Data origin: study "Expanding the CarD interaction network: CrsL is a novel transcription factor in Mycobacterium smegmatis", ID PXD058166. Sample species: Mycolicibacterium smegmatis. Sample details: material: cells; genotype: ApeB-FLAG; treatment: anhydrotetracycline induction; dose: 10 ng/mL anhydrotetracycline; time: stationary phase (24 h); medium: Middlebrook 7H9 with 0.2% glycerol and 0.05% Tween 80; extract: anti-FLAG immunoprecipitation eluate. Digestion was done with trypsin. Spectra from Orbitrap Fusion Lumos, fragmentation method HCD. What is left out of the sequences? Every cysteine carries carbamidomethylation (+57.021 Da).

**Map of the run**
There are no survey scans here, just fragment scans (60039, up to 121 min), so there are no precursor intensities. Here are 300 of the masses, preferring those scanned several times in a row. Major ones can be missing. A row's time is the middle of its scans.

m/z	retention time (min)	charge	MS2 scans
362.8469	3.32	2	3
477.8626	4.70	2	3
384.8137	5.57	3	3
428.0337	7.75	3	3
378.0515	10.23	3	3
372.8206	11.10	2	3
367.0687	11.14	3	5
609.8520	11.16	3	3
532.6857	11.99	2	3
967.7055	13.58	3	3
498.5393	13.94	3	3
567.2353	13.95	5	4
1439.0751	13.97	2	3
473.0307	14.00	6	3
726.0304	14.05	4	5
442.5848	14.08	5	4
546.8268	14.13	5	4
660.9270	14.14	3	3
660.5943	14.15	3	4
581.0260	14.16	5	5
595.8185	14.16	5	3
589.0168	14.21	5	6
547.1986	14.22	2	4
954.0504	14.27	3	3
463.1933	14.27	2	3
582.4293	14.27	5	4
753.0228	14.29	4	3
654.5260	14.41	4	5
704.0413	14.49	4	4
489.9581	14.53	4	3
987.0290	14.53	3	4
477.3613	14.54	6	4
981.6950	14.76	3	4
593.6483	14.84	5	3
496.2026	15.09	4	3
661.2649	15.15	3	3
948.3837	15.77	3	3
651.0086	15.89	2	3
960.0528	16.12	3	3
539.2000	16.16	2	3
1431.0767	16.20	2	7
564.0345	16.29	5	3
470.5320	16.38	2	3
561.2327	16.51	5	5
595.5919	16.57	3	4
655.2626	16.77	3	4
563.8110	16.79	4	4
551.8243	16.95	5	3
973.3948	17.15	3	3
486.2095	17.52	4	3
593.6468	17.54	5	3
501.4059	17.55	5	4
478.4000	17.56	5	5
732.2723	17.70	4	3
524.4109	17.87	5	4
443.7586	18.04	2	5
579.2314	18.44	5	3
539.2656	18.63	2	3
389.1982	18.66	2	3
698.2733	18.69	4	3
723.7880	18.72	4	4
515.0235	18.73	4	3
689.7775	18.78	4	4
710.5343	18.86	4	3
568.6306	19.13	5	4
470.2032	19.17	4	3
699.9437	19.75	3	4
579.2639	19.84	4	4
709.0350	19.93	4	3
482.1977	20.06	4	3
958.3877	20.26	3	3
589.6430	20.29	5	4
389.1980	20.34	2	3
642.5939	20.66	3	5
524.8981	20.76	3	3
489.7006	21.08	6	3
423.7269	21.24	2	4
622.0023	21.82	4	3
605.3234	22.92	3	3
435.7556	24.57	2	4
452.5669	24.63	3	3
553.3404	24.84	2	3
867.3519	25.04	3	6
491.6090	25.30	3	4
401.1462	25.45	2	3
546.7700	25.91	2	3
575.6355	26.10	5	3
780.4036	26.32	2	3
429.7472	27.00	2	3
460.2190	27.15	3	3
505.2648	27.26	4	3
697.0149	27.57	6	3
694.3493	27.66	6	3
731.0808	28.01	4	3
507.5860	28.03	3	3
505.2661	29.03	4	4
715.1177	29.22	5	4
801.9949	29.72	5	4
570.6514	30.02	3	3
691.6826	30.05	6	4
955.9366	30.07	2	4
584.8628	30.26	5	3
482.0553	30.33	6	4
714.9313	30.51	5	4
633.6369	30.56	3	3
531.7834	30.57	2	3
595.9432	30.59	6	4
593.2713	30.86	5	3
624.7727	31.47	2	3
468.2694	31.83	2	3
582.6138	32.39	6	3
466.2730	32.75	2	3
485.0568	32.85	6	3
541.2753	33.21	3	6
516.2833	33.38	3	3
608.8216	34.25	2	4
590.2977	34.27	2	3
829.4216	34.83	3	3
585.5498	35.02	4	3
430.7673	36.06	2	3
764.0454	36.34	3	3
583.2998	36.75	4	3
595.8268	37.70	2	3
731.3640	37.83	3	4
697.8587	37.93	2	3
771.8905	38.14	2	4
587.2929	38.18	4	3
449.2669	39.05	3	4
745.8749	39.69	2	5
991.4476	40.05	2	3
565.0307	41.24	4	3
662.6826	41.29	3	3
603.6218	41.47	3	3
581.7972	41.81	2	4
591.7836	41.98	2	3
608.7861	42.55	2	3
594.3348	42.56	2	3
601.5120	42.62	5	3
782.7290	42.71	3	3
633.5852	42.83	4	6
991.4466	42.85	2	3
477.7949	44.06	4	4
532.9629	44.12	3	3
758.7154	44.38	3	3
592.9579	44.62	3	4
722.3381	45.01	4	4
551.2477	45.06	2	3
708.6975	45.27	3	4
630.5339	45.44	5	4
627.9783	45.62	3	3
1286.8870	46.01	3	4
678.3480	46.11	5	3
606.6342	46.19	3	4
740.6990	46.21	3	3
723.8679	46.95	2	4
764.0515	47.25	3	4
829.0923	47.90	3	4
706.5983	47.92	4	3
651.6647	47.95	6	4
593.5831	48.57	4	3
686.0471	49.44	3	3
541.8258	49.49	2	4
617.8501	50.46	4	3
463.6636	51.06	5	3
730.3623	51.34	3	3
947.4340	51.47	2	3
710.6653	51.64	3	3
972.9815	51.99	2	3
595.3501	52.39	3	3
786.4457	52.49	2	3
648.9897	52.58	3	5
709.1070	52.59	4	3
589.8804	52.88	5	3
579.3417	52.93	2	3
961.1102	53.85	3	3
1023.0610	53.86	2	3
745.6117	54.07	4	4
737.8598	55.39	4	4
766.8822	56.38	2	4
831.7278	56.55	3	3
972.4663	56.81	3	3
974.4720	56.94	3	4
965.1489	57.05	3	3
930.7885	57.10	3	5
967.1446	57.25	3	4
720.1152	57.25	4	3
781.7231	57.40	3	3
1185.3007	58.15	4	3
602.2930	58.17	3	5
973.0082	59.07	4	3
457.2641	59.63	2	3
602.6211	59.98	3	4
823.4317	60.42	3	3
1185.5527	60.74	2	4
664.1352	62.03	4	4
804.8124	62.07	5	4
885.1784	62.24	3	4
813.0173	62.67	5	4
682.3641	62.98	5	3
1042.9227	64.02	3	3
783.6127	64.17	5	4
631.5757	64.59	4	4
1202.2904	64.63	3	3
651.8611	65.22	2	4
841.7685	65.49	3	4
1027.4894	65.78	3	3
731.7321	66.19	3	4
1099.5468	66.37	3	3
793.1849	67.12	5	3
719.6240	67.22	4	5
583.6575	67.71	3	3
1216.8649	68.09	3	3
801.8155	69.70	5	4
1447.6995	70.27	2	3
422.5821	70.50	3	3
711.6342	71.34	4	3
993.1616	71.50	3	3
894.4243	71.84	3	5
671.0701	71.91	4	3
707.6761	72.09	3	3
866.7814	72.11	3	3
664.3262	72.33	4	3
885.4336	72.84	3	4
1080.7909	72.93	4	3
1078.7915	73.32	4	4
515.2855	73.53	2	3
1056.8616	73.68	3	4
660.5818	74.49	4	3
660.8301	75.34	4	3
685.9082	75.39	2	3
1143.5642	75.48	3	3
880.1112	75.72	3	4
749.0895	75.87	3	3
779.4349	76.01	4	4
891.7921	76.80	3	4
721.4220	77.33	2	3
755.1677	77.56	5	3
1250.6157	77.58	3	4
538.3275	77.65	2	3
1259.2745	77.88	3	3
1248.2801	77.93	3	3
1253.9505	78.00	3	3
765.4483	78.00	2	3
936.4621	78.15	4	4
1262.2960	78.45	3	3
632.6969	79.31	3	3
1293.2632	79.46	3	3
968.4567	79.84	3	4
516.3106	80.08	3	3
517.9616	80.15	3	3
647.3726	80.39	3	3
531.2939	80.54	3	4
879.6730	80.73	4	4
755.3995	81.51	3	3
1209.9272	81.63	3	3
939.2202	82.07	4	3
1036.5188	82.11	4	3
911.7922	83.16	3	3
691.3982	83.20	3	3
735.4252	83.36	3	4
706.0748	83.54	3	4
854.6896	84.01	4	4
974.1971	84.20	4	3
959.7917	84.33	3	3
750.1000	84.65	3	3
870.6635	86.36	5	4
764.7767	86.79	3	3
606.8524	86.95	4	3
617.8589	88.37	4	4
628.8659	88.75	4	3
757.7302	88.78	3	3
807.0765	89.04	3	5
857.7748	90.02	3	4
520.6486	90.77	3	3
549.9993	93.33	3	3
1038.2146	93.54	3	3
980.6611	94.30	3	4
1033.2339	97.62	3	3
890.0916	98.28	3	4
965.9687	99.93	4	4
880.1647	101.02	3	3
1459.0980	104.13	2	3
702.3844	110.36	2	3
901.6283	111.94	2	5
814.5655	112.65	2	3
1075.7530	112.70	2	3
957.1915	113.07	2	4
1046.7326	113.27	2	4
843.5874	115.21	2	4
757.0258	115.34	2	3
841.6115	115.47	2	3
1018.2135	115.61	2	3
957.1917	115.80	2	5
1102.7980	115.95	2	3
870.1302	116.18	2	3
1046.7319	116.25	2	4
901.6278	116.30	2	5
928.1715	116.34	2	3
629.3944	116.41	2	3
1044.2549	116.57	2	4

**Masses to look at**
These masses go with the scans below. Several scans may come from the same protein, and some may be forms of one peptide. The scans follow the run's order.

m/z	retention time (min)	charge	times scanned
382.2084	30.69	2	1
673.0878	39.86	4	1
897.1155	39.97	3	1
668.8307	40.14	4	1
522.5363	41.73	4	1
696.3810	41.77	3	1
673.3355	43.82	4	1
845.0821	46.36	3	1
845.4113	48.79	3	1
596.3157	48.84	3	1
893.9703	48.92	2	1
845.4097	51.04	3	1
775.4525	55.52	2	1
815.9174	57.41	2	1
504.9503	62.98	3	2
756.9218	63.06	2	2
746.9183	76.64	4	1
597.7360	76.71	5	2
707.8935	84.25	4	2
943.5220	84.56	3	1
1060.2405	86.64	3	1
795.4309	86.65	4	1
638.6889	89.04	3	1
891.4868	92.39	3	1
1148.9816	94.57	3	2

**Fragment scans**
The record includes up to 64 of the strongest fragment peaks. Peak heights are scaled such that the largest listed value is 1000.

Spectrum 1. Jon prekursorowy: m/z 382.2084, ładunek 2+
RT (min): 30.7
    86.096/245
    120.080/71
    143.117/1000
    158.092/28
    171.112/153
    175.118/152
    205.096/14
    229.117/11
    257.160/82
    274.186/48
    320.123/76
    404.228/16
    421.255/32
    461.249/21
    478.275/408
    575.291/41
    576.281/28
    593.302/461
Proposed peptide: GLDGFVR
Confidence in the match: 0.99
Protein: DUF1641 domain-containing protein (MSMEI_2205, I7FAU4)
Ions assigned: immonium L/I at 86.096, immonium F at 120.080, a2 at 143.117, y1-NH3 at 158.092, b2 at 171.112, y1 at 175.118, internal GF at 205.096, internal LD at 229.117, y2-NH3 at 257.160, y2 at 274.186, internal DGF at 320.123, y3-NH3 at 404.228, y3 at 421.255, y4-NH3 at 461.249, y4 at 478.275, y5-H2O at 575.291, y5-NH3 at 576.281, y5 at 593.302

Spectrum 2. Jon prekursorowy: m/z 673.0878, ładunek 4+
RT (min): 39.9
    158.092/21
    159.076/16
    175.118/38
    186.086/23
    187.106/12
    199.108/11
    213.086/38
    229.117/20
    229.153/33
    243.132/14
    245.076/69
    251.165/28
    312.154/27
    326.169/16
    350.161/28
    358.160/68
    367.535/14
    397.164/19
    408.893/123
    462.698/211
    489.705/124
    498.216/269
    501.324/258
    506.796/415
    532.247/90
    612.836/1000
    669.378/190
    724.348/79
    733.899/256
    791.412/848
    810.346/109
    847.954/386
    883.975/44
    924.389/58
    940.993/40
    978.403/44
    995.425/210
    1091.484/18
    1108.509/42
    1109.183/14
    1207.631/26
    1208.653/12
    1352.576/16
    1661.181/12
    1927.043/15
Proposed peptide: ASNGHSAGQNAIDELPDISPVDGIRR
Confidence in the match: 0.90
Protein: DUF1641 domain-containing protein (MSMEI_2205, I7FAU4)
Ions assigned: y1-NH3 at 158.092, b2 at 159.076, y1 at 175.118, internal GQ at 186.086, internal PD at 213.086, internal ID at 229.117, internal EL at 243.132, internal DE at 245.076, y4²⁺ at 251.165, internal PVD at 312.154, internal LPD at 326.169, internal IDE at 358.160, b9-NH3²⁺ at 397.164, y11³⁺ at 408.893, b10²⁺ at 462.698, b11-NH3²⁺ at 489.705, b11²⁺ at 498.216, y4 at 501.324, y9²⁺ at 506.796, y11²⁺ at 612.836, y12²⁺ at 669.378, y13²⁺ at 733.899, y14²⁺ at 791.412, b9 at 810.346, y15²⁺ at 847.954, b10 at 924.389, b11-NH3 at 978.403, b11 at 995.425, b12-NH3 at 1091.484, b12 at 1108.509, y11-NH3 at 1207.631, b14 at 1352.576

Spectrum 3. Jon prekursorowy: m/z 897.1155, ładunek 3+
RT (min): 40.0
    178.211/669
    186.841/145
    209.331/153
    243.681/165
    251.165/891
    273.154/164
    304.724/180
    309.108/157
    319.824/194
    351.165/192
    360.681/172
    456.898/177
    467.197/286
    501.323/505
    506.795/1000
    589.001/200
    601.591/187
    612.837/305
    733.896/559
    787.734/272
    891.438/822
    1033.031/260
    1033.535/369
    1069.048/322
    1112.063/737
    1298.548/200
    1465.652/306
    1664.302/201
The same neutral mass as scan 2, in a different charge state and at about the same time. The peaks in common include scan 2's y4, y4²⁺, y9²⁺, y11²⁺ and y13²⁺.
Proposed peptide: ASNGHSAGQNAIDELPDISPVDGIRR
Confidence in the match: 0.60
Other contenders: something else (prob. 0.40)
Protein: DUF1641 domain-containing protein (MSMEI_2205, I7FAU4), if the peptide is right
Ions assigned: y4²⁺ at 251.165, b5 at 467.197, y4 at 501.323, y9²⁺ at 506.795, y11²⁺ at 612.837, y13²⁺ at 733.896, precursor-NH3³⁺ at 891.438, y19²⁺ at 1033.031, y19²⁺ iso1 at 1033.535, y21²⁺ at 1112.063, b15 at 1465.652

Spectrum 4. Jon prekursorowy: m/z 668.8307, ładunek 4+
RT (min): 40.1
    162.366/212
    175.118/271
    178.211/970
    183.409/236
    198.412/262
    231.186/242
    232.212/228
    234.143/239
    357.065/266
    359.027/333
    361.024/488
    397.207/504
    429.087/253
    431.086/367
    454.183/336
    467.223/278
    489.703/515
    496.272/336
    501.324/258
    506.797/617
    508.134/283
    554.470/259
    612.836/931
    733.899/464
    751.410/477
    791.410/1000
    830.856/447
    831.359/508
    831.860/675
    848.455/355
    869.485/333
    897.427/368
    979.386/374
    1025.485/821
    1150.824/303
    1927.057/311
Proposed peptide: ASN[-17.0265]GHSAGQNAIDELPDISPVDGIRR
Confidence in the match: 0.15
Other contenders: ASNGHSAGQN[-17.0265]AIDELPDISPVDGIRR (prob. 0.15); something else (prob. 0.70)
Positional isomers that this scan does not fully resolve.
Protein: DUF1641 domain-containing protein (MSMEI_2205, I7FAU4), if the peptide is right
Ions assigned for the first candidate: y1 at 175.118, b10²⁺ at 454.183, b11²⁺ at 489.703, y4 at 501.324, y9²⁺ at 506.797, y11²⁺ at 612.836, y13²⁺ at 733.899, y14²⁺ at 791.410, b17²⁺ at 830.856, b17²⁺ iso1 at 831.359, b17²⁺ iso2 at 831.860

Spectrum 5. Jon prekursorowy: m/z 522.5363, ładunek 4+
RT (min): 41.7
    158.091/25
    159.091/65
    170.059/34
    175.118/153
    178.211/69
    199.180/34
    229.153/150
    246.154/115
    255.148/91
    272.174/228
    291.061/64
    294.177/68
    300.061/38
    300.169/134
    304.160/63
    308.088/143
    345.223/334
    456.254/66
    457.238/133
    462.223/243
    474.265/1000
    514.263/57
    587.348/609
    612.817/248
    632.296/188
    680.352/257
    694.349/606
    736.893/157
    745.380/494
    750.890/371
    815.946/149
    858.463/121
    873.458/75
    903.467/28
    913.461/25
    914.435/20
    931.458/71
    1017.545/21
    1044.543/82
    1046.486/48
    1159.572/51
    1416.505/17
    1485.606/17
Proposed peptide: AAAKDPDVGRGVSYLIEVAR
Confidence in the match: 0.90
Protein: DUF1641 domain-containing protein (MSMEI_2205, I7FAU4)
Ions assigned: y1-NH3 at 158.091, y1 at 175.118, y2 at 246.154, y5²⁺ at 294.177, y3 at 345.223, y4-H2O at 456.254, b5 at 457.238, y4 at 474.265, y5 at 587.348, b13²⁺ at 612.817, b14²⁺ at 694.349, b15²⁺ at 750.890, y15²⁺ at 815.946, y16²⁺ at 873.458

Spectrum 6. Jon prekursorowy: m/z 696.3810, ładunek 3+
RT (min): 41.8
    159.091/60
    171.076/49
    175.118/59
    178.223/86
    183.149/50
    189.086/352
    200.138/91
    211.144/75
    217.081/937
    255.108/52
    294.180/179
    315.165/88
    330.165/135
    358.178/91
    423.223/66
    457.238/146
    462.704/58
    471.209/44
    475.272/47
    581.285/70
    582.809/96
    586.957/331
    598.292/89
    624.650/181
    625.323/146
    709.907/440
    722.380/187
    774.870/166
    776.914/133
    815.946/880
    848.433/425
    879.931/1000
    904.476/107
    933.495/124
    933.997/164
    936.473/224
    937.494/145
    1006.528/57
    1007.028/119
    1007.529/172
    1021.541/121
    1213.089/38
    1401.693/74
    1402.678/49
Same neutral mass as scan 5, at another charge and at about the same time. Shared peaks include that scan's b5, y1, y5²⁺ and y15²⁺.
Proposed peptide: AAAKDPDVGRGVSYLIEVAR
Confidence in the match: 0.90
Protein: DUF1641 domain-containing protein (MSMEI_2205, I7FAU4)
Ions assigned: y1 at 175.118, y5²⁺ at 294.180, internal AKD at 315.165, b5 at 457.238, y13²⁺ at 709.907, y15²⁺ at 815.946, y8-NH3 at 933.495

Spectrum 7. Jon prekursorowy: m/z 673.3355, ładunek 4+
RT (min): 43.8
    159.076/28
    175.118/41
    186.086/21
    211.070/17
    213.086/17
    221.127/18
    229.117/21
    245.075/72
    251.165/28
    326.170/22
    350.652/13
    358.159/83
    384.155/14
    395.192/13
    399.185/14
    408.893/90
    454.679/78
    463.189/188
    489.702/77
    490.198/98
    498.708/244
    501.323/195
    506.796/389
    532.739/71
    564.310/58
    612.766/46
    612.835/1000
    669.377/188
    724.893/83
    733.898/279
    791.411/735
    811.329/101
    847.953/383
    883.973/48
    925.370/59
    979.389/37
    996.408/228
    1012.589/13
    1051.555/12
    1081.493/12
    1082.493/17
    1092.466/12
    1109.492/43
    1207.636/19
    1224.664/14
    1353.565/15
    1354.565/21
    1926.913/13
Compared with scan 2, the neutral mass is about 0.99 Da heavier. Recurring here: scan 2's y4²⁺, y9²⁺, y11²⁺, y11³⁺, y12²⁺, y13²⁺, y14²⁺ and y15²⁺. Moved by the same mass, divided by the ion's charge: scan 2's b9 to 811.329, b10 to 925.370, b10²⁺ to 463.189, b11 to 996.408, b11²⁺ to 498.708.
Proposed peptide: ASN[+0.9840]GHSAGQNAIDELPDISPVDGIRR
Confidence in the match: 0.75
Other contenders: ASNGHSAGQ[+0.9840]NAIDELPDISPVDGIRR (prob. 0.05); something else (prob. 0.20)
Positional isomers that this scan does not fully resolve.
Protein: DUF1641 domain-containing protein (MSMEI_2205, I7FAU4), if the peptide is right
Ions assigned for the first candidate: b2 at 159.076, y1 at 175.118, internal GQ at 186.086, internal PD at 213.086, internal ID at 229.117, internal DE at 245.075, y4²⁺ at 251.165, internal LPD at 326.170, internal IDE at 358.159, internal SPVD at 399.185, y11³⁺ at 408.893, b10-NH3²⁺ at 454.679, b10²⁺ at 463.189, b11-H2O²⁺ at 489.702, b11-NH3²⁺ at 490.198, b11²⁺ at 498.708, y4 at 501.323, y9²⁺ at 506.796, y10²⁺ at 564.310, b13²⁺ at 612.766, y11²⁺ at 612.835, y12²⁺ at 669.377, y13-H2O²⁺ at 724.893, y13²⁺ at 733.898, y14²⁺ at 791.411, b9 at 811.329, y15²⁺ at 847.953, b10 at 925.370, b11-NH3 at 979.389, b11 at 996.408, y9 at 1012.589, a12 at 1081.493, b12-NH3 at 1092.466, b12 at 1109.492, y11-NH3 at 1207.636, y11 at 1224.664, b14 at 1353.565, b14 iso1 at 1354.565

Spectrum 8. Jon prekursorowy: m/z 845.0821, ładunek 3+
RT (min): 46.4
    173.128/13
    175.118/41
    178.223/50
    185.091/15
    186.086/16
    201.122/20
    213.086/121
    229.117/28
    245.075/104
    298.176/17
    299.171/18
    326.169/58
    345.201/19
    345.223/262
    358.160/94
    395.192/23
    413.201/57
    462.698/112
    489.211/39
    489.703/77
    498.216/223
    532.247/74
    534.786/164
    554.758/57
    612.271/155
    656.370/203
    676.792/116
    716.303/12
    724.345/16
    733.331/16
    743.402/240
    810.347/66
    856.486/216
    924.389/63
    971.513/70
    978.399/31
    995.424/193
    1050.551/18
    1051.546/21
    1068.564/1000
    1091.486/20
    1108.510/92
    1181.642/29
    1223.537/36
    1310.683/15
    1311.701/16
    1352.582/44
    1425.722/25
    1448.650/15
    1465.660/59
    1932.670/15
Compared with scan 2, this peptide measures about 156.10 Da lighter. Recurring here: that scan's b9, b10, b10²⁺, b11, b11²⁺, b12, b14 and y1. Shifted by that mass, divided by the ion's charge: scan 2's y4 to 345.223 (y3 here), y11²⁺ to 534.786 (y10²⁺ here).
Proposed peptide: ASNGHSAGQNAIDELPDISPVDGIR
Confidence in the match: 0.99
Protein: DUF1641 domain-containing protein (MSMEI_2205, I7FAU4)
Ions assigned: internal IS-CO at 173.128, y1 at 175.118, internal SP at 185.091, internal GQ at 186.086, internal IS at 201.122, internal PD at 213.086, internal ID at 229.117, internal DE at 245.075, internal ISP at 298.176, internal NAI at 299.171, internal LPD at 326.169, y3 at 345.223, internal IDE at 358.160, internal PDIS at 413.201, b10²⁺ at 462.698, b11-H2O²⁺ at 489.211, b11-NH3²⁺ at 489.703, b11²⁺ at 498.216, y10²⁺ at 534.786, b12²⁺ at 554.758, b13²⁺ at 612.271, y6 at 656.370, b14²⁺ at 676.792, b15²⁺ at 733.331, y7 at 743.402, b9 at 810.347, y8 at 856.486, b10 at 924.389, y9 at 971.513, b11-NH3 at 978.399, b11 at 995.424, y10-H2O at 1050.551, y10-NH3 at 1051.546, y10 at 1068.564, b12-NH3 at 1091.486, b12 at 1108.510, y11 at 1181.642, b13 at 1223.537, y12 at 1310.683, b14 at 1352.582, y13 at 1425.722, b15 at 1465.660

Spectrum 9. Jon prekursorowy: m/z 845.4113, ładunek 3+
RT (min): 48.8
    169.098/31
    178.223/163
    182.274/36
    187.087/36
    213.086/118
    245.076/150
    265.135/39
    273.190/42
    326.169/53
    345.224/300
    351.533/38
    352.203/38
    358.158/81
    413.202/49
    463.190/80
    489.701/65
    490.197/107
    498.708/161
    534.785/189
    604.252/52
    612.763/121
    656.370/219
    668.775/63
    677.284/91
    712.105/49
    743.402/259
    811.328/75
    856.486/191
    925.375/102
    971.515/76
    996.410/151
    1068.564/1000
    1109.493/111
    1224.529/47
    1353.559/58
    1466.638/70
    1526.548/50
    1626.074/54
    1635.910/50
Relative to scan 8, this peptide measures about 0.99 Da heavier. Recurring here: that scan's y3, y6, y7, y8, y9, y10 and y10²⁺. Moved by the same mass, divided by the ion's charge: scan 8's b9 to 811.328, b10 to 925.375, b10²⁺ to 463.190, b11 to 996.410, b11²⁺ to 498.708.
Proposed peptide: ASN[+0.9840]GHSAGQNAIDELPDISPVDGIR
Confidence in the match: 0.80
Other contenders: ASNGHSAGQ[+0.9840]NAIDELPDISPVDGIR (prob. 0.05); something else (prob. 0.15)
Positional isomers that this scan does not fully resolve.
Protein: DUF1641 domain-containing protein (MSMEI_2205, I7FAU4)
Ions assigned for the first candidate: internal PD at 213.086, internal DE at 245.076, internal LPD at 326.169, y3 at 345.224, internal IDE at 358.158, internal PDIS at 413.202, b10²⁺ at 463.190, b11-H2O²⁺ at 489.701, b11-NH3²⁺ at 490.197, b11²⁺ at 498.708, y10²⁺ at 534.785, b13-NH3²⁺ at 604.252, b13²⁺ at 612.763, y6 at 656.370, b14-NH3²⁺ at 668.775, b14²⁺ at 677.284, y7 at 743.402, b9 at 811.328, y8 at 856.486, b10 at 925.375, y9 at 971.515, b11 at 996.410, y10 at 1068.564, b12 at 1109.493, b13 at 1224.529, b14 at 1353.559, b15 at 1466.638

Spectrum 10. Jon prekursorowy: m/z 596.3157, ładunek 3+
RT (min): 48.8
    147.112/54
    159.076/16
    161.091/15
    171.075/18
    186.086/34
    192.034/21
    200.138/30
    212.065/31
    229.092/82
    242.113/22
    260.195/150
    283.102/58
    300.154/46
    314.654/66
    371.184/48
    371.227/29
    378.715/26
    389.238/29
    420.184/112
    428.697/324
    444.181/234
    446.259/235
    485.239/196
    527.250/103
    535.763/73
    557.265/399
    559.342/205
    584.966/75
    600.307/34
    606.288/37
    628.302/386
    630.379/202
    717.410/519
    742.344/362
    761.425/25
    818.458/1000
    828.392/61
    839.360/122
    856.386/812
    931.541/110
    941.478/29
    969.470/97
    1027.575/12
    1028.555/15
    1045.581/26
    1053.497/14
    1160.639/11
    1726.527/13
Proposed peptide: RGDDIANNLTSAIGELK
Confidence in the match: 0.99
Protein: DUF1641 domain-containing protein (MSMEI_2205, I7FAU4)
Ions assigned: y1 at 147.112, internal SA at 159.076, internal AN at 186.086, internal NN at 229.092, y2 at 260.195, internal DIA at 300.154, b6²⁺ at 314.654, y3-H2O at 371.227, y3 at 389.238, b8-NH3²⁺ at 420.184, b8²⁺ at 428.697, b4 at 444.181, y4 at 446.259, b9²⁺ at 485.239, b10-NH3²⁺ at 527.250, b10²⁺ at 535.763, b5 at 557.265, y5 at 559.342, a6 at 600.307, b12-NH3²⁺ at 606.288, b6 at 628.302, y6 at 630.379, y7 at 717.410, b7 at 742.344, y8 at 818.458, a8 at 828.392, b8-NH3 at 839.360, b8 at 856.386, y9 at 931.541, a9 at 941.478, b9 at 969.470, y10-H2O at 1027.575, y10-NH3 at 1028.555, y10 at 1045.581, b10-NH3 at 1053.497

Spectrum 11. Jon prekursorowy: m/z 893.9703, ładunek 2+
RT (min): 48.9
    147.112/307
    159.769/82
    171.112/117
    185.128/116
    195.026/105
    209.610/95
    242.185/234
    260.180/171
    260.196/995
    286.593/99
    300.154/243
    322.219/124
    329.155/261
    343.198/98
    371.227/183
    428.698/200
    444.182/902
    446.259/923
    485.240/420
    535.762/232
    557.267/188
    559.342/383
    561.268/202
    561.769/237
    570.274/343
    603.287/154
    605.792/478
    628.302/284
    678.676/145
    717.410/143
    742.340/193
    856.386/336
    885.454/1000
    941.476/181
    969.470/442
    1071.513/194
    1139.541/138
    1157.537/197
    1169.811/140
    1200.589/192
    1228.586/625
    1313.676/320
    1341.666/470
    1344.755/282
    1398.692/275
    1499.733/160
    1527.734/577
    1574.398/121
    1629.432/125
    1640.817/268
Same neutral mass as scan 10, at another charge and at about the same time. Recurring here: scan 10's b9, b9²⁺, b10²⁺, y1, y2, y4, y5 and y7.
Proposed peptide: RGDDIANNLTSAIGELK
Confidence in the match: 0.99
Protein: DUF1641 domain-containing protein (MSMEI_2205, I7FAU4)
Ions assigned: y1 at 147.112, internal IG at 171.112, internal IA at 185.128, y2-H2O at 242.185, y2 at 260.196, internal DIA at 300.154, b3 at 329.155, y3-H2O at 371.227, b8²⁺ at 428.698, b4 at 444.182, y4 at 446.259, b9²⁺ at 485.240, b10²⁺ at 535.762, b5 at 557.267, y5 at 559.342, b11-H2O²⁺ at 570.274, b12-H2O²⁺ at 605.792, b6 at 628.302, y7 at 717.410, b7 at 742.340, b8 at 856.386, precursor-NH3²⁺ at 885.454, a9 at 941.476, b9 at 969.470, b11-H2O at 1139.541, a12 at 1200.589, b12 at 1228.586, a13 at 1313.676, b13 at 1341.666, b14 at 1398.692, a15 at 1499.733, b15 at 1527.734, b16 at 1640.817

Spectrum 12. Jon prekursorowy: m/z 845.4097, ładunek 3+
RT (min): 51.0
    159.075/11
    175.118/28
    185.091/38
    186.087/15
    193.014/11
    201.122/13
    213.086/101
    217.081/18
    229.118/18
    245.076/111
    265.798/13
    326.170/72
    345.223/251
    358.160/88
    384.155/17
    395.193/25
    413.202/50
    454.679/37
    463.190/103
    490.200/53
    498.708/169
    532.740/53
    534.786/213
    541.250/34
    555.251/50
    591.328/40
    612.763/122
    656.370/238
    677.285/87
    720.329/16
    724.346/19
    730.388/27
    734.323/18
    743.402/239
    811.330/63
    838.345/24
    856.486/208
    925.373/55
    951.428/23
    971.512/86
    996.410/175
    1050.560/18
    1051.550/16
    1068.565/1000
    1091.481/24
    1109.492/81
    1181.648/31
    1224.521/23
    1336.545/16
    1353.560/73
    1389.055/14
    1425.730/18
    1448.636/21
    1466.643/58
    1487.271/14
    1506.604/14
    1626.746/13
Against scan 8, the neutral mass is about 0.98 Da heavier. The peaks in common include that scan's y3, y6, y7, y8, y9, y10, y10²⁺ and y11. Shifted by that mass, divided by the ion's charge: scan 8's b9 to 811.330, b10 to 925.373, b10²⁺ to 463.190, b11 to 996.410, b11²⁺ to 498.708.
Proposed peptide: ASN[+0.9840]GHSAGQNAIDELPDISPVDGIR
Confidence in the match: 0.85
Other contenders: ASNGHSAGQ[+0.9840]NAIDELPDISPVDGIR (prob. 0.05)
Positional isomers that this scan does not fully resolve.
Protein: DUF1641 domain-containing protein (MSMEI_2205, I7FAU4)
Ions assigned for the first candidate: b2 at 159.075, y1 at 175.118, internal SP at 185.091, internal GQ at 186.087, internal IS at 201.122, internal PD at 213.086, internal DE-CO at 217.081, internal ID at 229.118, internal DE at 245.076, internal LPD at 326.170, y3 at 345.223, internal IDE at 358.160, internal PDIS at 413.202, b10-NH3²⁺ at 454.679, b10²⁺ at 463.190, b11-NH3²⁺ at 490.200, b11²⁺ at 498.708, y10²⁺ at 534.786, b12²⁺ at 555.251, y11²⁺ at 591.328, b13²⁺ at 612.763, y6 at 656.370, b14²⁺ at 677.285, y7 at 743.402, b9 at 811.330, y8 at 856.486, b10 at 925.373, y9 at 971.512, b11 at 996.410, y10-H2O at 1050.560, y10 at 1068.565, b12-H2O at 1091.481, b12 at 1109.492, y11 at 1181.648, b13 at 1224.521, b14-NH3 at 1336.545, b14 at 1353.560, b15-H2O at 1448.636, b15 at 1466.643

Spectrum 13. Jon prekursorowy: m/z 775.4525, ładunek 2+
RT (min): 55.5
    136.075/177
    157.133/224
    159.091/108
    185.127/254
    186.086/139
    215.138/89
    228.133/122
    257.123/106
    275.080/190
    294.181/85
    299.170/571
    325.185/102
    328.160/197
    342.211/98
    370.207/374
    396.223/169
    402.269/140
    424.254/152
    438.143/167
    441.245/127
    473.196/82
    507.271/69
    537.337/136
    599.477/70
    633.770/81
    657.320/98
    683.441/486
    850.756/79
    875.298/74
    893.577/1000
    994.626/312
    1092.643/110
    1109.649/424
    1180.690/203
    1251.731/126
Proposed peptide: ALNAADTPIPALAALK
Confidence in the match: 0.99
Protein: DUF1641 domain-containing protein (MSMEI_2205, I7FAU4)
Ions assigned: a2 at 157.133, b2 at 185.127, internal NA at 186.086, internal LN at 228.133, internal NAA at 257.123, b3 at 299.170, a4 at 342.211, b4 at 370.207, y4 at 402.269, internal PALAA at 424.254, b5 at 441.245, internal PALAAL at 537.337, b7 at 657.320, y7 at 683.441, y9 at 893.577, y10 at 994.626, y11 at 1109.649, y12 at 1180.690, y13 at 1251.731

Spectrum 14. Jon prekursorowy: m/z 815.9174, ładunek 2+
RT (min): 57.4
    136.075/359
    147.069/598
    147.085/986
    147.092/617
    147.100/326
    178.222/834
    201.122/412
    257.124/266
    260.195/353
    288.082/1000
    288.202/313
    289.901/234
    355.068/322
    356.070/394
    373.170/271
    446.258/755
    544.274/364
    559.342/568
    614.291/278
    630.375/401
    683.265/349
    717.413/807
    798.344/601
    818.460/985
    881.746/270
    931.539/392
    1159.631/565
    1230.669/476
Against scan 10, the neutral mass is about 156.11 Da lighter. Recurring here: scan 10's y2, y4, y5, y6, y7, y8 and y9. Shifted by that mass: scan 10's b4 to 288.082 (b3 here).
Proposed peptide: GDDIANNLTSAIGELK
Confidence in the match: 0.99
Protein: DUF1641 domain-containing protein (MSMEI_2205, I7FAU4)
Ions assigned: y2 at 260.195, b3 at 288.082, y4 at 446.258, y5 at 559.342, y6 at 630.375, b7-NH3 at 683.265, y7 at 717.413, y8 at 818.460, y9 at 931.539, y11 at 1159.631, y12 at 1230.669

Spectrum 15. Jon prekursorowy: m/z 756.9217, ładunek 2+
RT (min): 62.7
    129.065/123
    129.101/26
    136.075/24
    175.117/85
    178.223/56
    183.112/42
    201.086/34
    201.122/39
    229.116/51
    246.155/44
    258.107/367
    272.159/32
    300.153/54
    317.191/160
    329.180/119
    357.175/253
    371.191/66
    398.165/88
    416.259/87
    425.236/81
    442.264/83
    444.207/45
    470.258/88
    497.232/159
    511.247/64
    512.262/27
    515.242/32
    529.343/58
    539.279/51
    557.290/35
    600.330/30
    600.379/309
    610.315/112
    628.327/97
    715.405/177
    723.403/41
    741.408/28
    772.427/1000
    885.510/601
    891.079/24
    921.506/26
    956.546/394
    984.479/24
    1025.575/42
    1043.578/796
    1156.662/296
Proposed peptide: GAEVLSALGDALVAAR
Confidence in the match: 0.99
Protein: DUF1641 domain-containing protein (MSMEI_2205, I7FAU4)
Ions assigned: b2 at 129.065, y1 at 175.117, internal LS-H2O at 183.112, internal AE at 201.086, internal LS at 201.122, internal EV at 229.116, y2 at 246.155, b3 at 258.107, internal LSA at 272.159, internal AEV at 300.153, y3 at 317.191, a4 at 329.180, b4 at 357.175, y4 at 416.259, a5 at 442.264, b5 at 470.258, y5 at 529.343, b6-H2O at 539.279, b6 at 557.290, a7 at 600.330, y6 at 600.379, b7-H2O at 610.315, b7 at 628.327, y7 at 715.405, b8-H2O at 723.403, b8 at 741.408, y8 at 772.427, y9 at 885.510, y10 at 956.546, y11-H2O at 1025.575, y11 at 1043.578, y12 at 1156.662

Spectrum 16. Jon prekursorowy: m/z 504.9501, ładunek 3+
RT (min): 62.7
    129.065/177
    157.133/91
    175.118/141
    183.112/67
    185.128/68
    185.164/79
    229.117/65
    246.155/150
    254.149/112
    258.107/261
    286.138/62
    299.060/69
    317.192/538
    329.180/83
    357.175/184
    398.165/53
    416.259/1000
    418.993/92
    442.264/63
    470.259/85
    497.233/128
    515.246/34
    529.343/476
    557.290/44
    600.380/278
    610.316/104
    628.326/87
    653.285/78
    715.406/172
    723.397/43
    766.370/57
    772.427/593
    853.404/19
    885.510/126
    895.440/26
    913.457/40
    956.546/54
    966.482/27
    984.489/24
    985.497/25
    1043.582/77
The same neutral mass as scan 15, at another charge and at about the same time. Shared peaks include scan 15's y4, y5, y6, y7, y8, y9, y10 and y11.
Proposed peptide: GAEVLSALGDALVAAR
Confidence in the match: 0.99
Protein: DUF1641 domain-containing protein (MSMEI_2205, I7FAU4)
Ions assigned: b2 at 129.065, internal AL-CO at 157.133, y1 at 175.118, internal AL at 185.128, internal EV at 229.117, y2 at 246.155, b3 at 258.107, internal LGD at 286.138, y3 at 317.192, a4 at 329.180, b4 at 357.175, y4 at 416.259, a5 at 442.264, b5 at 470.259, y5 at 529.343, b6 at 557.290, y6 at 600.380, b7-H2O at 610.316, b7 at 628.326, y7 at 715.406, b8-H2O at 723.397, y8 at 772.427, y9 at 885.510, b10-H2O at 895.440, b10 at 913.457, y10 at 956.546, b11-H2O at 966.482, b11 at 984.489, b11 iso1 at 985.497, y11 at 1043.582

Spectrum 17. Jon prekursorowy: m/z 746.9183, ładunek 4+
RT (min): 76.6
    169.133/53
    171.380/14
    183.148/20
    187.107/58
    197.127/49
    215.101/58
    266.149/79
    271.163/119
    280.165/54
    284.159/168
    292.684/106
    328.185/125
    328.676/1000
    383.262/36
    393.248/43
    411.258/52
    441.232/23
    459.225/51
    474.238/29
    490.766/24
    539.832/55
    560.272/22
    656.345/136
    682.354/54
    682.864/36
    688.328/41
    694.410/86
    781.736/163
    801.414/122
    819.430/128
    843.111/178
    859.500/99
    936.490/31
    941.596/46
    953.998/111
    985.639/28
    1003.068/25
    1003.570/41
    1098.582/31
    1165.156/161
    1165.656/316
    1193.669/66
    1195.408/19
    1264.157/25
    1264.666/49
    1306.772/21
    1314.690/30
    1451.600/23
Proposed peptide: RRLDDPQVAEALNSLLDHADLLAVLVK
Confidence in the match: 0.90
Protein: DUF1641 domain-containing protein (MSMEI_2205, I7FAU4)
Ions assigned: b4²⁺ at 271.163, b5²⁺ at 328.676, internal AVLV at 383.262, b7²⁺ at 441.232, b8²⁺ at 490.766, y10²⁺ at 539.832, b5 at 656.345, b12²⁺ at 682.864, b21³⁺ at 781.736, b22³⁺ at 819.430, b23³⁺ at 843.111, y9 at 941.596, b17²⁺ at 953.998, y19²⁺ at 1003.068, y19²⁺ iso1 at 1003.570, y22²⁺ at 1165.156, y22²⁺ iso1 at 1165.656, b23²⁺ at 1264.157, b23²⁺ iso1 at 1264.666, y12 at 1306.772

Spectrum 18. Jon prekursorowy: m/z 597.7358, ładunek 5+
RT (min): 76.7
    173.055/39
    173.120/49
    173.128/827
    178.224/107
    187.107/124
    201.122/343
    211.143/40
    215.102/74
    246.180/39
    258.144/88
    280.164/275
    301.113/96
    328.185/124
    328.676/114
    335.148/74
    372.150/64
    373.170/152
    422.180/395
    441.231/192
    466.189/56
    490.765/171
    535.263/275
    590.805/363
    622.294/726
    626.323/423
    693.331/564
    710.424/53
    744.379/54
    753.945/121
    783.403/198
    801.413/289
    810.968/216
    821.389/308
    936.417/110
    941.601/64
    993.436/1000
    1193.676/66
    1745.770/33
The same neutral mass as scan 17, at another charge and at about the same time. Recurring here: that scan's b5²⁺, b7²⁺, b8²⁺ and y9.
Proposed peptide: RRLDDPQVAEALNSLLDHADLLAVLVK
Confidence in the match: 0.90
Protein: DUF1641 domain-containing protein (MSMEI_2205, I7FAU4)
Ions assigned: y2 at 246.180, b5²⁺ at 328.676, b7²⁺ at 441.231, b8²⁺ at 490.765, b10²⁺ at 590.805, b11²⁺ at 626.323, y13²⁺ at 710.424, y14²⁺ at 753.945, b14²⁺ at 783.403, y15²⁺ at 810.968, y9 at 941.601, y11 at 1193.676

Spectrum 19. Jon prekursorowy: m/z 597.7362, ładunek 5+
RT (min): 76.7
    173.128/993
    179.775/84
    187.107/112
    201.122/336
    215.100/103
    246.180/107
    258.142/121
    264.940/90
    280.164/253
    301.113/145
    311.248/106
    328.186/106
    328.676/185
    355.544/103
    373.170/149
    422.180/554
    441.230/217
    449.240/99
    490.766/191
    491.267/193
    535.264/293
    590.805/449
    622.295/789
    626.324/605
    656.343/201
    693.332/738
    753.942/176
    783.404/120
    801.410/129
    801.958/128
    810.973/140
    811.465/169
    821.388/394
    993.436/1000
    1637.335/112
Same neutral mass as scan 17, at another charge and at about the same time. Recurring here: that scan's b5, b5²⁺, b7²⁺ and b8²⁺.
Proposed peptide: RRLDDPQVAEALNSLLDHADLLAVLVK
Confidence in the match: 0.90
Protein: DUF1641 domain-containing protein (MSMEI_2205, I7FAU4)
Ions assigned: y2 at 246.180, b5²⁺ at 328.676, b7²⁺ at 441.230, b8²⁺ at 490.766, b8²⁺ iso1 at 491.267, b10²⁺ at 590.805, b11²⁺ at 626.324, b5 at 656.343, y14²⁺ at 753.942, b14²⁺ at 783.404, y15-H2O²⁺ at 801.958, y15²⁺ at 810.973

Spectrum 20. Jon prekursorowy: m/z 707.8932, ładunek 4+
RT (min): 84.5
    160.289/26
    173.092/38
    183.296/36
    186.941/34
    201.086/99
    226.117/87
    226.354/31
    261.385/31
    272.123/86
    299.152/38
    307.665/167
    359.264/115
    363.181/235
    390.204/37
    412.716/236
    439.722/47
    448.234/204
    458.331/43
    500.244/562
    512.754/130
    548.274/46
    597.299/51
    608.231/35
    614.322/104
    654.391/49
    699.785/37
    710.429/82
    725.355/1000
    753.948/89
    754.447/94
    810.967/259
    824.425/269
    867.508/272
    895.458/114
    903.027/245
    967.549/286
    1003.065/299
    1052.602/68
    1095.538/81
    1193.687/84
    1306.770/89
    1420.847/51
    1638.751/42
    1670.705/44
Compared with scan 18, the neutral mass is about 156.10 Da lighter. Shared peaks include scan 18's y11, y13²⁺, y14²⁺ and y15²⁺. Moved by the same mass, divided by the ion's charge: scan 18's b7²⁺ to 363.181 (b6²⁺ here), b8²⁺ to 412.716 (b7²⁺ here), b10²⁺ to 512.754 (b9²⁺ here), b11²⁺ to 548.274 (b10²⁺ here).
Proposed peptide: RLDDPQVAEALNSLLDHADLLAVLVK
Confidence in the match: 0.99
Protein: DUF1641 domain-containing protein (MSMEI_2205, I7FAU4)
Ions assigned: internal AE-CO at 173.092, internal AE at 201.086, internal PQ at 226.117, internal AEA at 272.123, b5²⁺ at 299.152, y3 at 359.264, b6²⁺ at 363.181, b7²⁺ at 412.716, b8-NH3²⁺ at 439.722, b8²⁺ at 448.234, y4 at 458.331, b4 at 500.244, b9²⁺ at 512.754, b10²⁺ at 548.274, b5 at 597.299, y13²⁺ at 710.429, b6 at 725.355, y14²⁺ at 753.948, y14²⁺ iso1 at 754.447, y15²⁺ at 810.967, b7 at 824.425, y16²⁺ at 867.508, b8 at 895.458, y17²⁺ at 903.027, y18²⁺ at 967.549, y19²⁺ at 1003.065, y20²⁺ at 1052.602, b10 at 1095.538, y11 at 1193.687, y12 at 1306.770

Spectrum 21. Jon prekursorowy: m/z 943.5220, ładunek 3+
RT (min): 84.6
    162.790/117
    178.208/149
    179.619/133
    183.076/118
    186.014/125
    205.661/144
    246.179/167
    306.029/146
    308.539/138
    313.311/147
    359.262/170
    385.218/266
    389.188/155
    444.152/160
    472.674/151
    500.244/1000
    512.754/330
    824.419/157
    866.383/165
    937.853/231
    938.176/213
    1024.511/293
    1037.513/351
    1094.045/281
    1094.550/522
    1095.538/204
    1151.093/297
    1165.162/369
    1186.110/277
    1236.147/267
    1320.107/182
The same neutral mass as scan 20, at another charge and at about the same time. The peaks in common include scan 20's b4, b7, b9²⁺, b10 and y3.
Proposed peptide: RLDDPQVAEALNSLLDHADLLAVLVK
Confidence in the match: 0.90
Protein: DUF1641 domain-containing protein (MSMEI_2205, I7FAU4)
Ions assigned: y2 at 246.179, y3 at 359.262, b3 at 385.218, b4 at 500.244, b9²⁺ at 512.754, b7 at 824.419, precursor-NH3³⁺ at 937.853, b9 at 1024.511, b19²⁺ at 1037.513, b20²⁺ at 1094.045, b20²⁺ iso1 at 1094.550, b10 at 1095.538, y22²⁺ at 1165.162, b22²⁺ at 1186.110

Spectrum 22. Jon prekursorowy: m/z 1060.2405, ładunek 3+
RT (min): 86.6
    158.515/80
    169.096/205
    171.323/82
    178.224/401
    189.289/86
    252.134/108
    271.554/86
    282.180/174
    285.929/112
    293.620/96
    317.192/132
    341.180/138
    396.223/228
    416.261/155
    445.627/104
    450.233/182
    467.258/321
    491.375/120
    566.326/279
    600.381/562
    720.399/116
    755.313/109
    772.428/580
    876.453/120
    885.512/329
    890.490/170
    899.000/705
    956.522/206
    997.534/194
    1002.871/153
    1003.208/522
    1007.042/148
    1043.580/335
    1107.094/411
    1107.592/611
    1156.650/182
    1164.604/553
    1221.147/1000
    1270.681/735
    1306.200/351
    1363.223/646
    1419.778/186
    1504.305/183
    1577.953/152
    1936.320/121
Compared with scan 15, this peptide measures about 1665.87 Da heavier. Shared peaks include that scan's y3, y4, y6, y8, y9 and y11.
Proposed peptide: ATPALNAVLDSLTDQRGAEVLSALGDALVAAR
Confidence in the match: 0.99
Protein: DUF1641 domain-containing protein (MSMEI_2205, I7FAU4)
Ions assigned: internal PA at 169.096, b3-H2O at 252.134, internal PAL at 282.180, y3 at 317.192, b4 at 341.180, internal PALN at 396.223, y4 at 416.261, internal PALNA at 467.258, internal PALNAV at 566.326, y6 at 600.381, b8-H2O at 720.399, y8 at 772.428, y9 at 885.512, y18-NH3²⁺ at 890.490, y18²⁺ at 899.000, y30³⁺ at 1002.871, y30³⁺ iso1 at 1003.208, y20²⁺ at 1007.042, y11 at 1043.580, y22²⁺ at 1107.094, y22²⁺ iso1 at 1107.592, y23²⁺ at 1164.604, y24²⁺ at 1221.147, y25²⁺ at 1270.681, y26²⁺ at 1306.200, y27²⁺ at 1363.223

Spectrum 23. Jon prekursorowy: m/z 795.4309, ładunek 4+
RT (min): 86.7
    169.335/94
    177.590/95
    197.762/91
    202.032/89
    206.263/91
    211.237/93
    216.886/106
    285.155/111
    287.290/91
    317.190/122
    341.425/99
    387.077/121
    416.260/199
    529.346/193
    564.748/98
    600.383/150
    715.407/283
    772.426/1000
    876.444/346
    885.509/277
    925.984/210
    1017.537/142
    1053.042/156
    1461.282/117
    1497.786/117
The same neutral mass as scan 22, at another charge and at about the same time. Shared peaks include scan 22's y3, y4, y6, y8 and y9.
Proposed peptide: ATPALNAVLDSLTDQRGAEVLSALGDALVAAR
Confidence in the match: 0.60
Other contenders: something else (prob. 0.40)
Protein: DUF1641 domain-containing protein (MSMEI_2205, I7FAU4), if the peptide is right
Ions assigned: internal NAV at 285.155, y3 at 317.190, y4 at 416.260, y5 at 529.346, y6 at 600.383, y7 at 715.407, y8 at 772.426, y9 at 885.509

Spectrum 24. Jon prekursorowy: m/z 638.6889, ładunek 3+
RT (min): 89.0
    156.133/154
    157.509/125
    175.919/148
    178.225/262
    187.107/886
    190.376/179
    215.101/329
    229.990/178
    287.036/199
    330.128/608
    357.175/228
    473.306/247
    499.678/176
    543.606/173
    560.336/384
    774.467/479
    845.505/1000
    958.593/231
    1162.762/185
Proposed peptide: DVDLAGLANSLATLSGGLVK
Confidence in the match: 0.90
Protein: DUF1641 domain-containing protein (MSMEI_2205, I7FAU4)
Ions assigned: a2 at 187.107, b2 at 215.101, b3 at 330.128, internal DLAG at 357.175, y5 at 473.306, y6 at 560.336, y8 at 774.467, y9 at 845.505, y10 at 958.593

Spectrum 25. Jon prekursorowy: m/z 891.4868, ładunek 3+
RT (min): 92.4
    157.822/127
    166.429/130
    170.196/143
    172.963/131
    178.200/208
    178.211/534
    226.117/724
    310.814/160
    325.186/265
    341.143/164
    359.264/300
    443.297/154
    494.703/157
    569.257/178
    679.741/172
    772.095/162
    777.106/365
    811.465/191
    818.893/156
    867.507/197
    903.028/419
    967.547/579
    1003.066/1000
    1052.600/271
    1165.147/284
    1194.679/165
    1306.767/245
Compared with scan 20, the neutral mass is about 156.11 Da lighter. Shared peaks include scan 20's y3, y12, y16²⁺, y17²⁺, y18²⁺, y19²⁺ and y20²⁺. Shifted by that mass: scan 20's b6 to 569.257 (b5 here).
Proposed peptide: LDDPQVAEALNSLLDHADLLAVLVK
Confidence in the match: 0.90
Protein: DUF1641 domain-containing protein (MSMEI_2205, I7FAU4)
Ions assigned: internal PQ at 226.117, internal PQV at 325.186, internal DPQ at 341.143, y3 at 359.264, b5 at 569.257, y22³⁺ at 777.106, y16²⁺ at 867.507, y17²⁺ at 903.028, y18²⁺ at 967.547, y19²⁺ at 1003.066, y20²⁺ at 1052.600, y22²⁺ at 1165.147, y12 at 1306.767

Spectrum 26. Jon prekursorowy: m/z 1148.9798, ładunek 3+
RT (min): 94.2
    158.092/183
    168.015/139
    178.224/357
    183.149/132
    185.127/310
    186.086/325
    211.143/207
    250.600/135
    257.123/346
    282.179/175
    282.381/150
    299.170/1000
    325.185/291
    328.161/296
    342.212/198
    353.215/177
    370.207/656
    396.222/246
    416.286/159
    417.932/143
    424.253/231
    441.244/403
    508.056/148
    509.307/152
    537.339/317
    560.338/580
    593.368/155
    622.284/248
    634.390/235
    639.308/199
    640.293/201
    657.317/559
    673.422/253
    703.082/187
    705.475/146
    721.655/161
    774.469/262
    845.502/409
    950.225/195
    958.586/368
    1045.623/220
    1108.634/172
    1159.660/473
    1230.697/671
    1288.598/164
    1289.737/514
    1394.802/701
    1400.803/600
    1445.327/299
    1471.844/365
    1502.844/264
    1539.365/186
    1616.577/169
Against scan 24, the neutral mass is about 1530.87 Da heavier. Shared peaks include scan 24's y6, y8, y9 and y10.
Proposed peptide: ALNAADTPIPALAALKDVDLAGLANSLATLSGGLVK
Confidence in the match: 0.99
Protein: DUF1641 domain-containing protein (MSMEI_2205, I7FAU4)
Ions assigned: internal NA-CO at 158.092, internal PI-CO at 183.149, b2 at 185.127, internal NA at 186.086, internal PI at 211.143, internal NAA at 257.123, internal IPA at 282.179, b3 at 299.170, a4 at 342.212, internal PALA at 353.215, b4 at 370.207, y4 at 416.286, internal PALAA at 424.253, b5 at 441.244, internal PALAAL at 537.339, y6 at 560.338, b7-H2O at 639.308, b7-NH3 at 640.293, b7 at 657.317, y7 at 673.422, y8 at 774.469, y9 at 845.502, y10 at 958.586, y11 at 1045.623, y12 at 1159.660, y13 at 1230.697, y27²⁺ at 1289.737, y29²⁺ at 1394.802, y15 at 1400.803, y30²⁺ at 1445.327, y16 at 1471.844, y31²⁺ at 1502.844

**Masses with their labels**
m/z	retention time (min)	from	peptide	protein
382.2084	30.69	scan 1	GLDGFVR	DUF1641 domain-containing protein (I7FAU4)
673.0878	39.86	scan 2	ASNGHSAGQNAIDELPDISPVDGIRR	DUF1641 domain-containing protein (I7FAU4)
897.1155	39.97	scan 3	ASNGHSAGQNAIDELPDISPVDGIRR (uncertain)	DUF1641 domain-containing protein (I7FAU4), if the peptide is right
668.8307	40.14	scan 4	ASN[-17.0265]GHSAGQNAIDELPDISPVDGIRR (only a guess)	DUF1641 domain-containing protein (I7FAU4), if the peptide is right
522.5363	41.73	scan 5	AAAKDPDVGRGVSYLIEVAR	DUF1641 domain-containing protein (I7FAU4)
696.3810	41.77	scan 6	AAAKDPDVGRGVSYLIEVAR	DUF1641 domain-containing protein (I7FAU4)
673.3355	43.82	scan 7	ASN[+0.9840]GHSAGQNAIDELPDISPVDGIRR (uncertain)	DUF1641 domain-containing protein (I7FAU4), if the peptide is right
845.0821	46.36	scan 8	ASNGHSAGQNAIDELPDISPVDGIR	DUF1641 domain-containing protein (I7FAU4)
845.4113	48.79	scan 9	ASN[+0.9840]GHSAGQNAIDELPDISPVDGIR (site uncertain)	DUF1641 domain-containing protein (I7FAU4)
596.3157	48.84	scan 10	RGDDIANNLTSAIGELK	DUF1641 domain-containing protein (I7FAU4)
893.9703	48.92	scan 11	RGDDIANNLTSAIGELK	DUF1641 domain-containing protein (I7FAU4)
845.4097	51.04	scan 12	ASN[+0.9840]GHSAGQNAIDELPDISPVDGIR (site uncertain)	DUF1641 domain-containing protein (I7FAU4)
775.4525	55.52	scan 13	ALNAADTPIPALAALK	DUF1641 domain-containing protein (I7FAU4)
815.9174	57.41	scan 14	GDDIANNLTSAIGELK	DUF1641 domain-containing protein (I7FAU4)
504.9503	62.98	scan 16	GAEVLSALGDALVAAR	DUF1641 domain-containing protein (I7FAU4)
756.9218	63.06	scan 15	GAEVLSALGDALVAAR	DUF1641 domain-containing protein (I7FAU4)
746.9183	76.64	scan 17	RRLDDPQVAEALNSLLDHADLLAVLVK	DUF1641 domain-containing protein (I7FAU4)
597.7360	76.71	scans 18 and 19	RRLDDPQVAEALNSLLDHADLLAVLVK	DUF1641 domain-containing protein (I7FAU4)
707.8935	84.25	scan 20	RLDDPQVAEALNSLLDHADLLAVLVK	DUF1641 domain-containing protein (I7FAU4)
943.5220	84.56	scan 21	RLDDPQVAEALNSLLDHADLLAVLVK	DUF1641 domain-containing protein (I7FAU4)
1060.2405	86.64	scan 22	ATPALNAVLDSLTDQRGAEVLSALGDALVAAR	DUF1641 domain-containing protein (I7FAU4)
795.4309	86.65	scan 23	ATPALNAVLDSLTDQRGAEVLSALGDALVAAR (uncertain)	DUF1641 domain-containing protein (I7FAU4), if the peptide is right
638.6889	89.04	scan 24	DVDLAGLANSLATLSGGLVK	DUF1641 domain-containing protein (I7FAU4)
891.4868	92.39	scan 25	LDDPQVAEALNSLLDHADLLAVLVK	DUF1641 domain-containing protein (I7FAU4)
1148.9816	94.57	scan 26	ALNAADTPIPALAALKDVDLAGLANSLATLSGGLVK	DUF1641 domain-containing protein (I7FAU4)

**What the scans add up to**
- Scans 1, 2, 5, 6, 8, 9, 10, 11, 12, 13, 14, 15, 16, 17, 18, 19, 20, 21, 22, 24, 25 and 26: 14 peptides of DUF1641 domain-containing protein (MSMEI_2205, I7FAU4). These scans cover residues 14-157 and 176-195 of its 201 residues. Scans 3, 4, 7 and 23 may belong here too.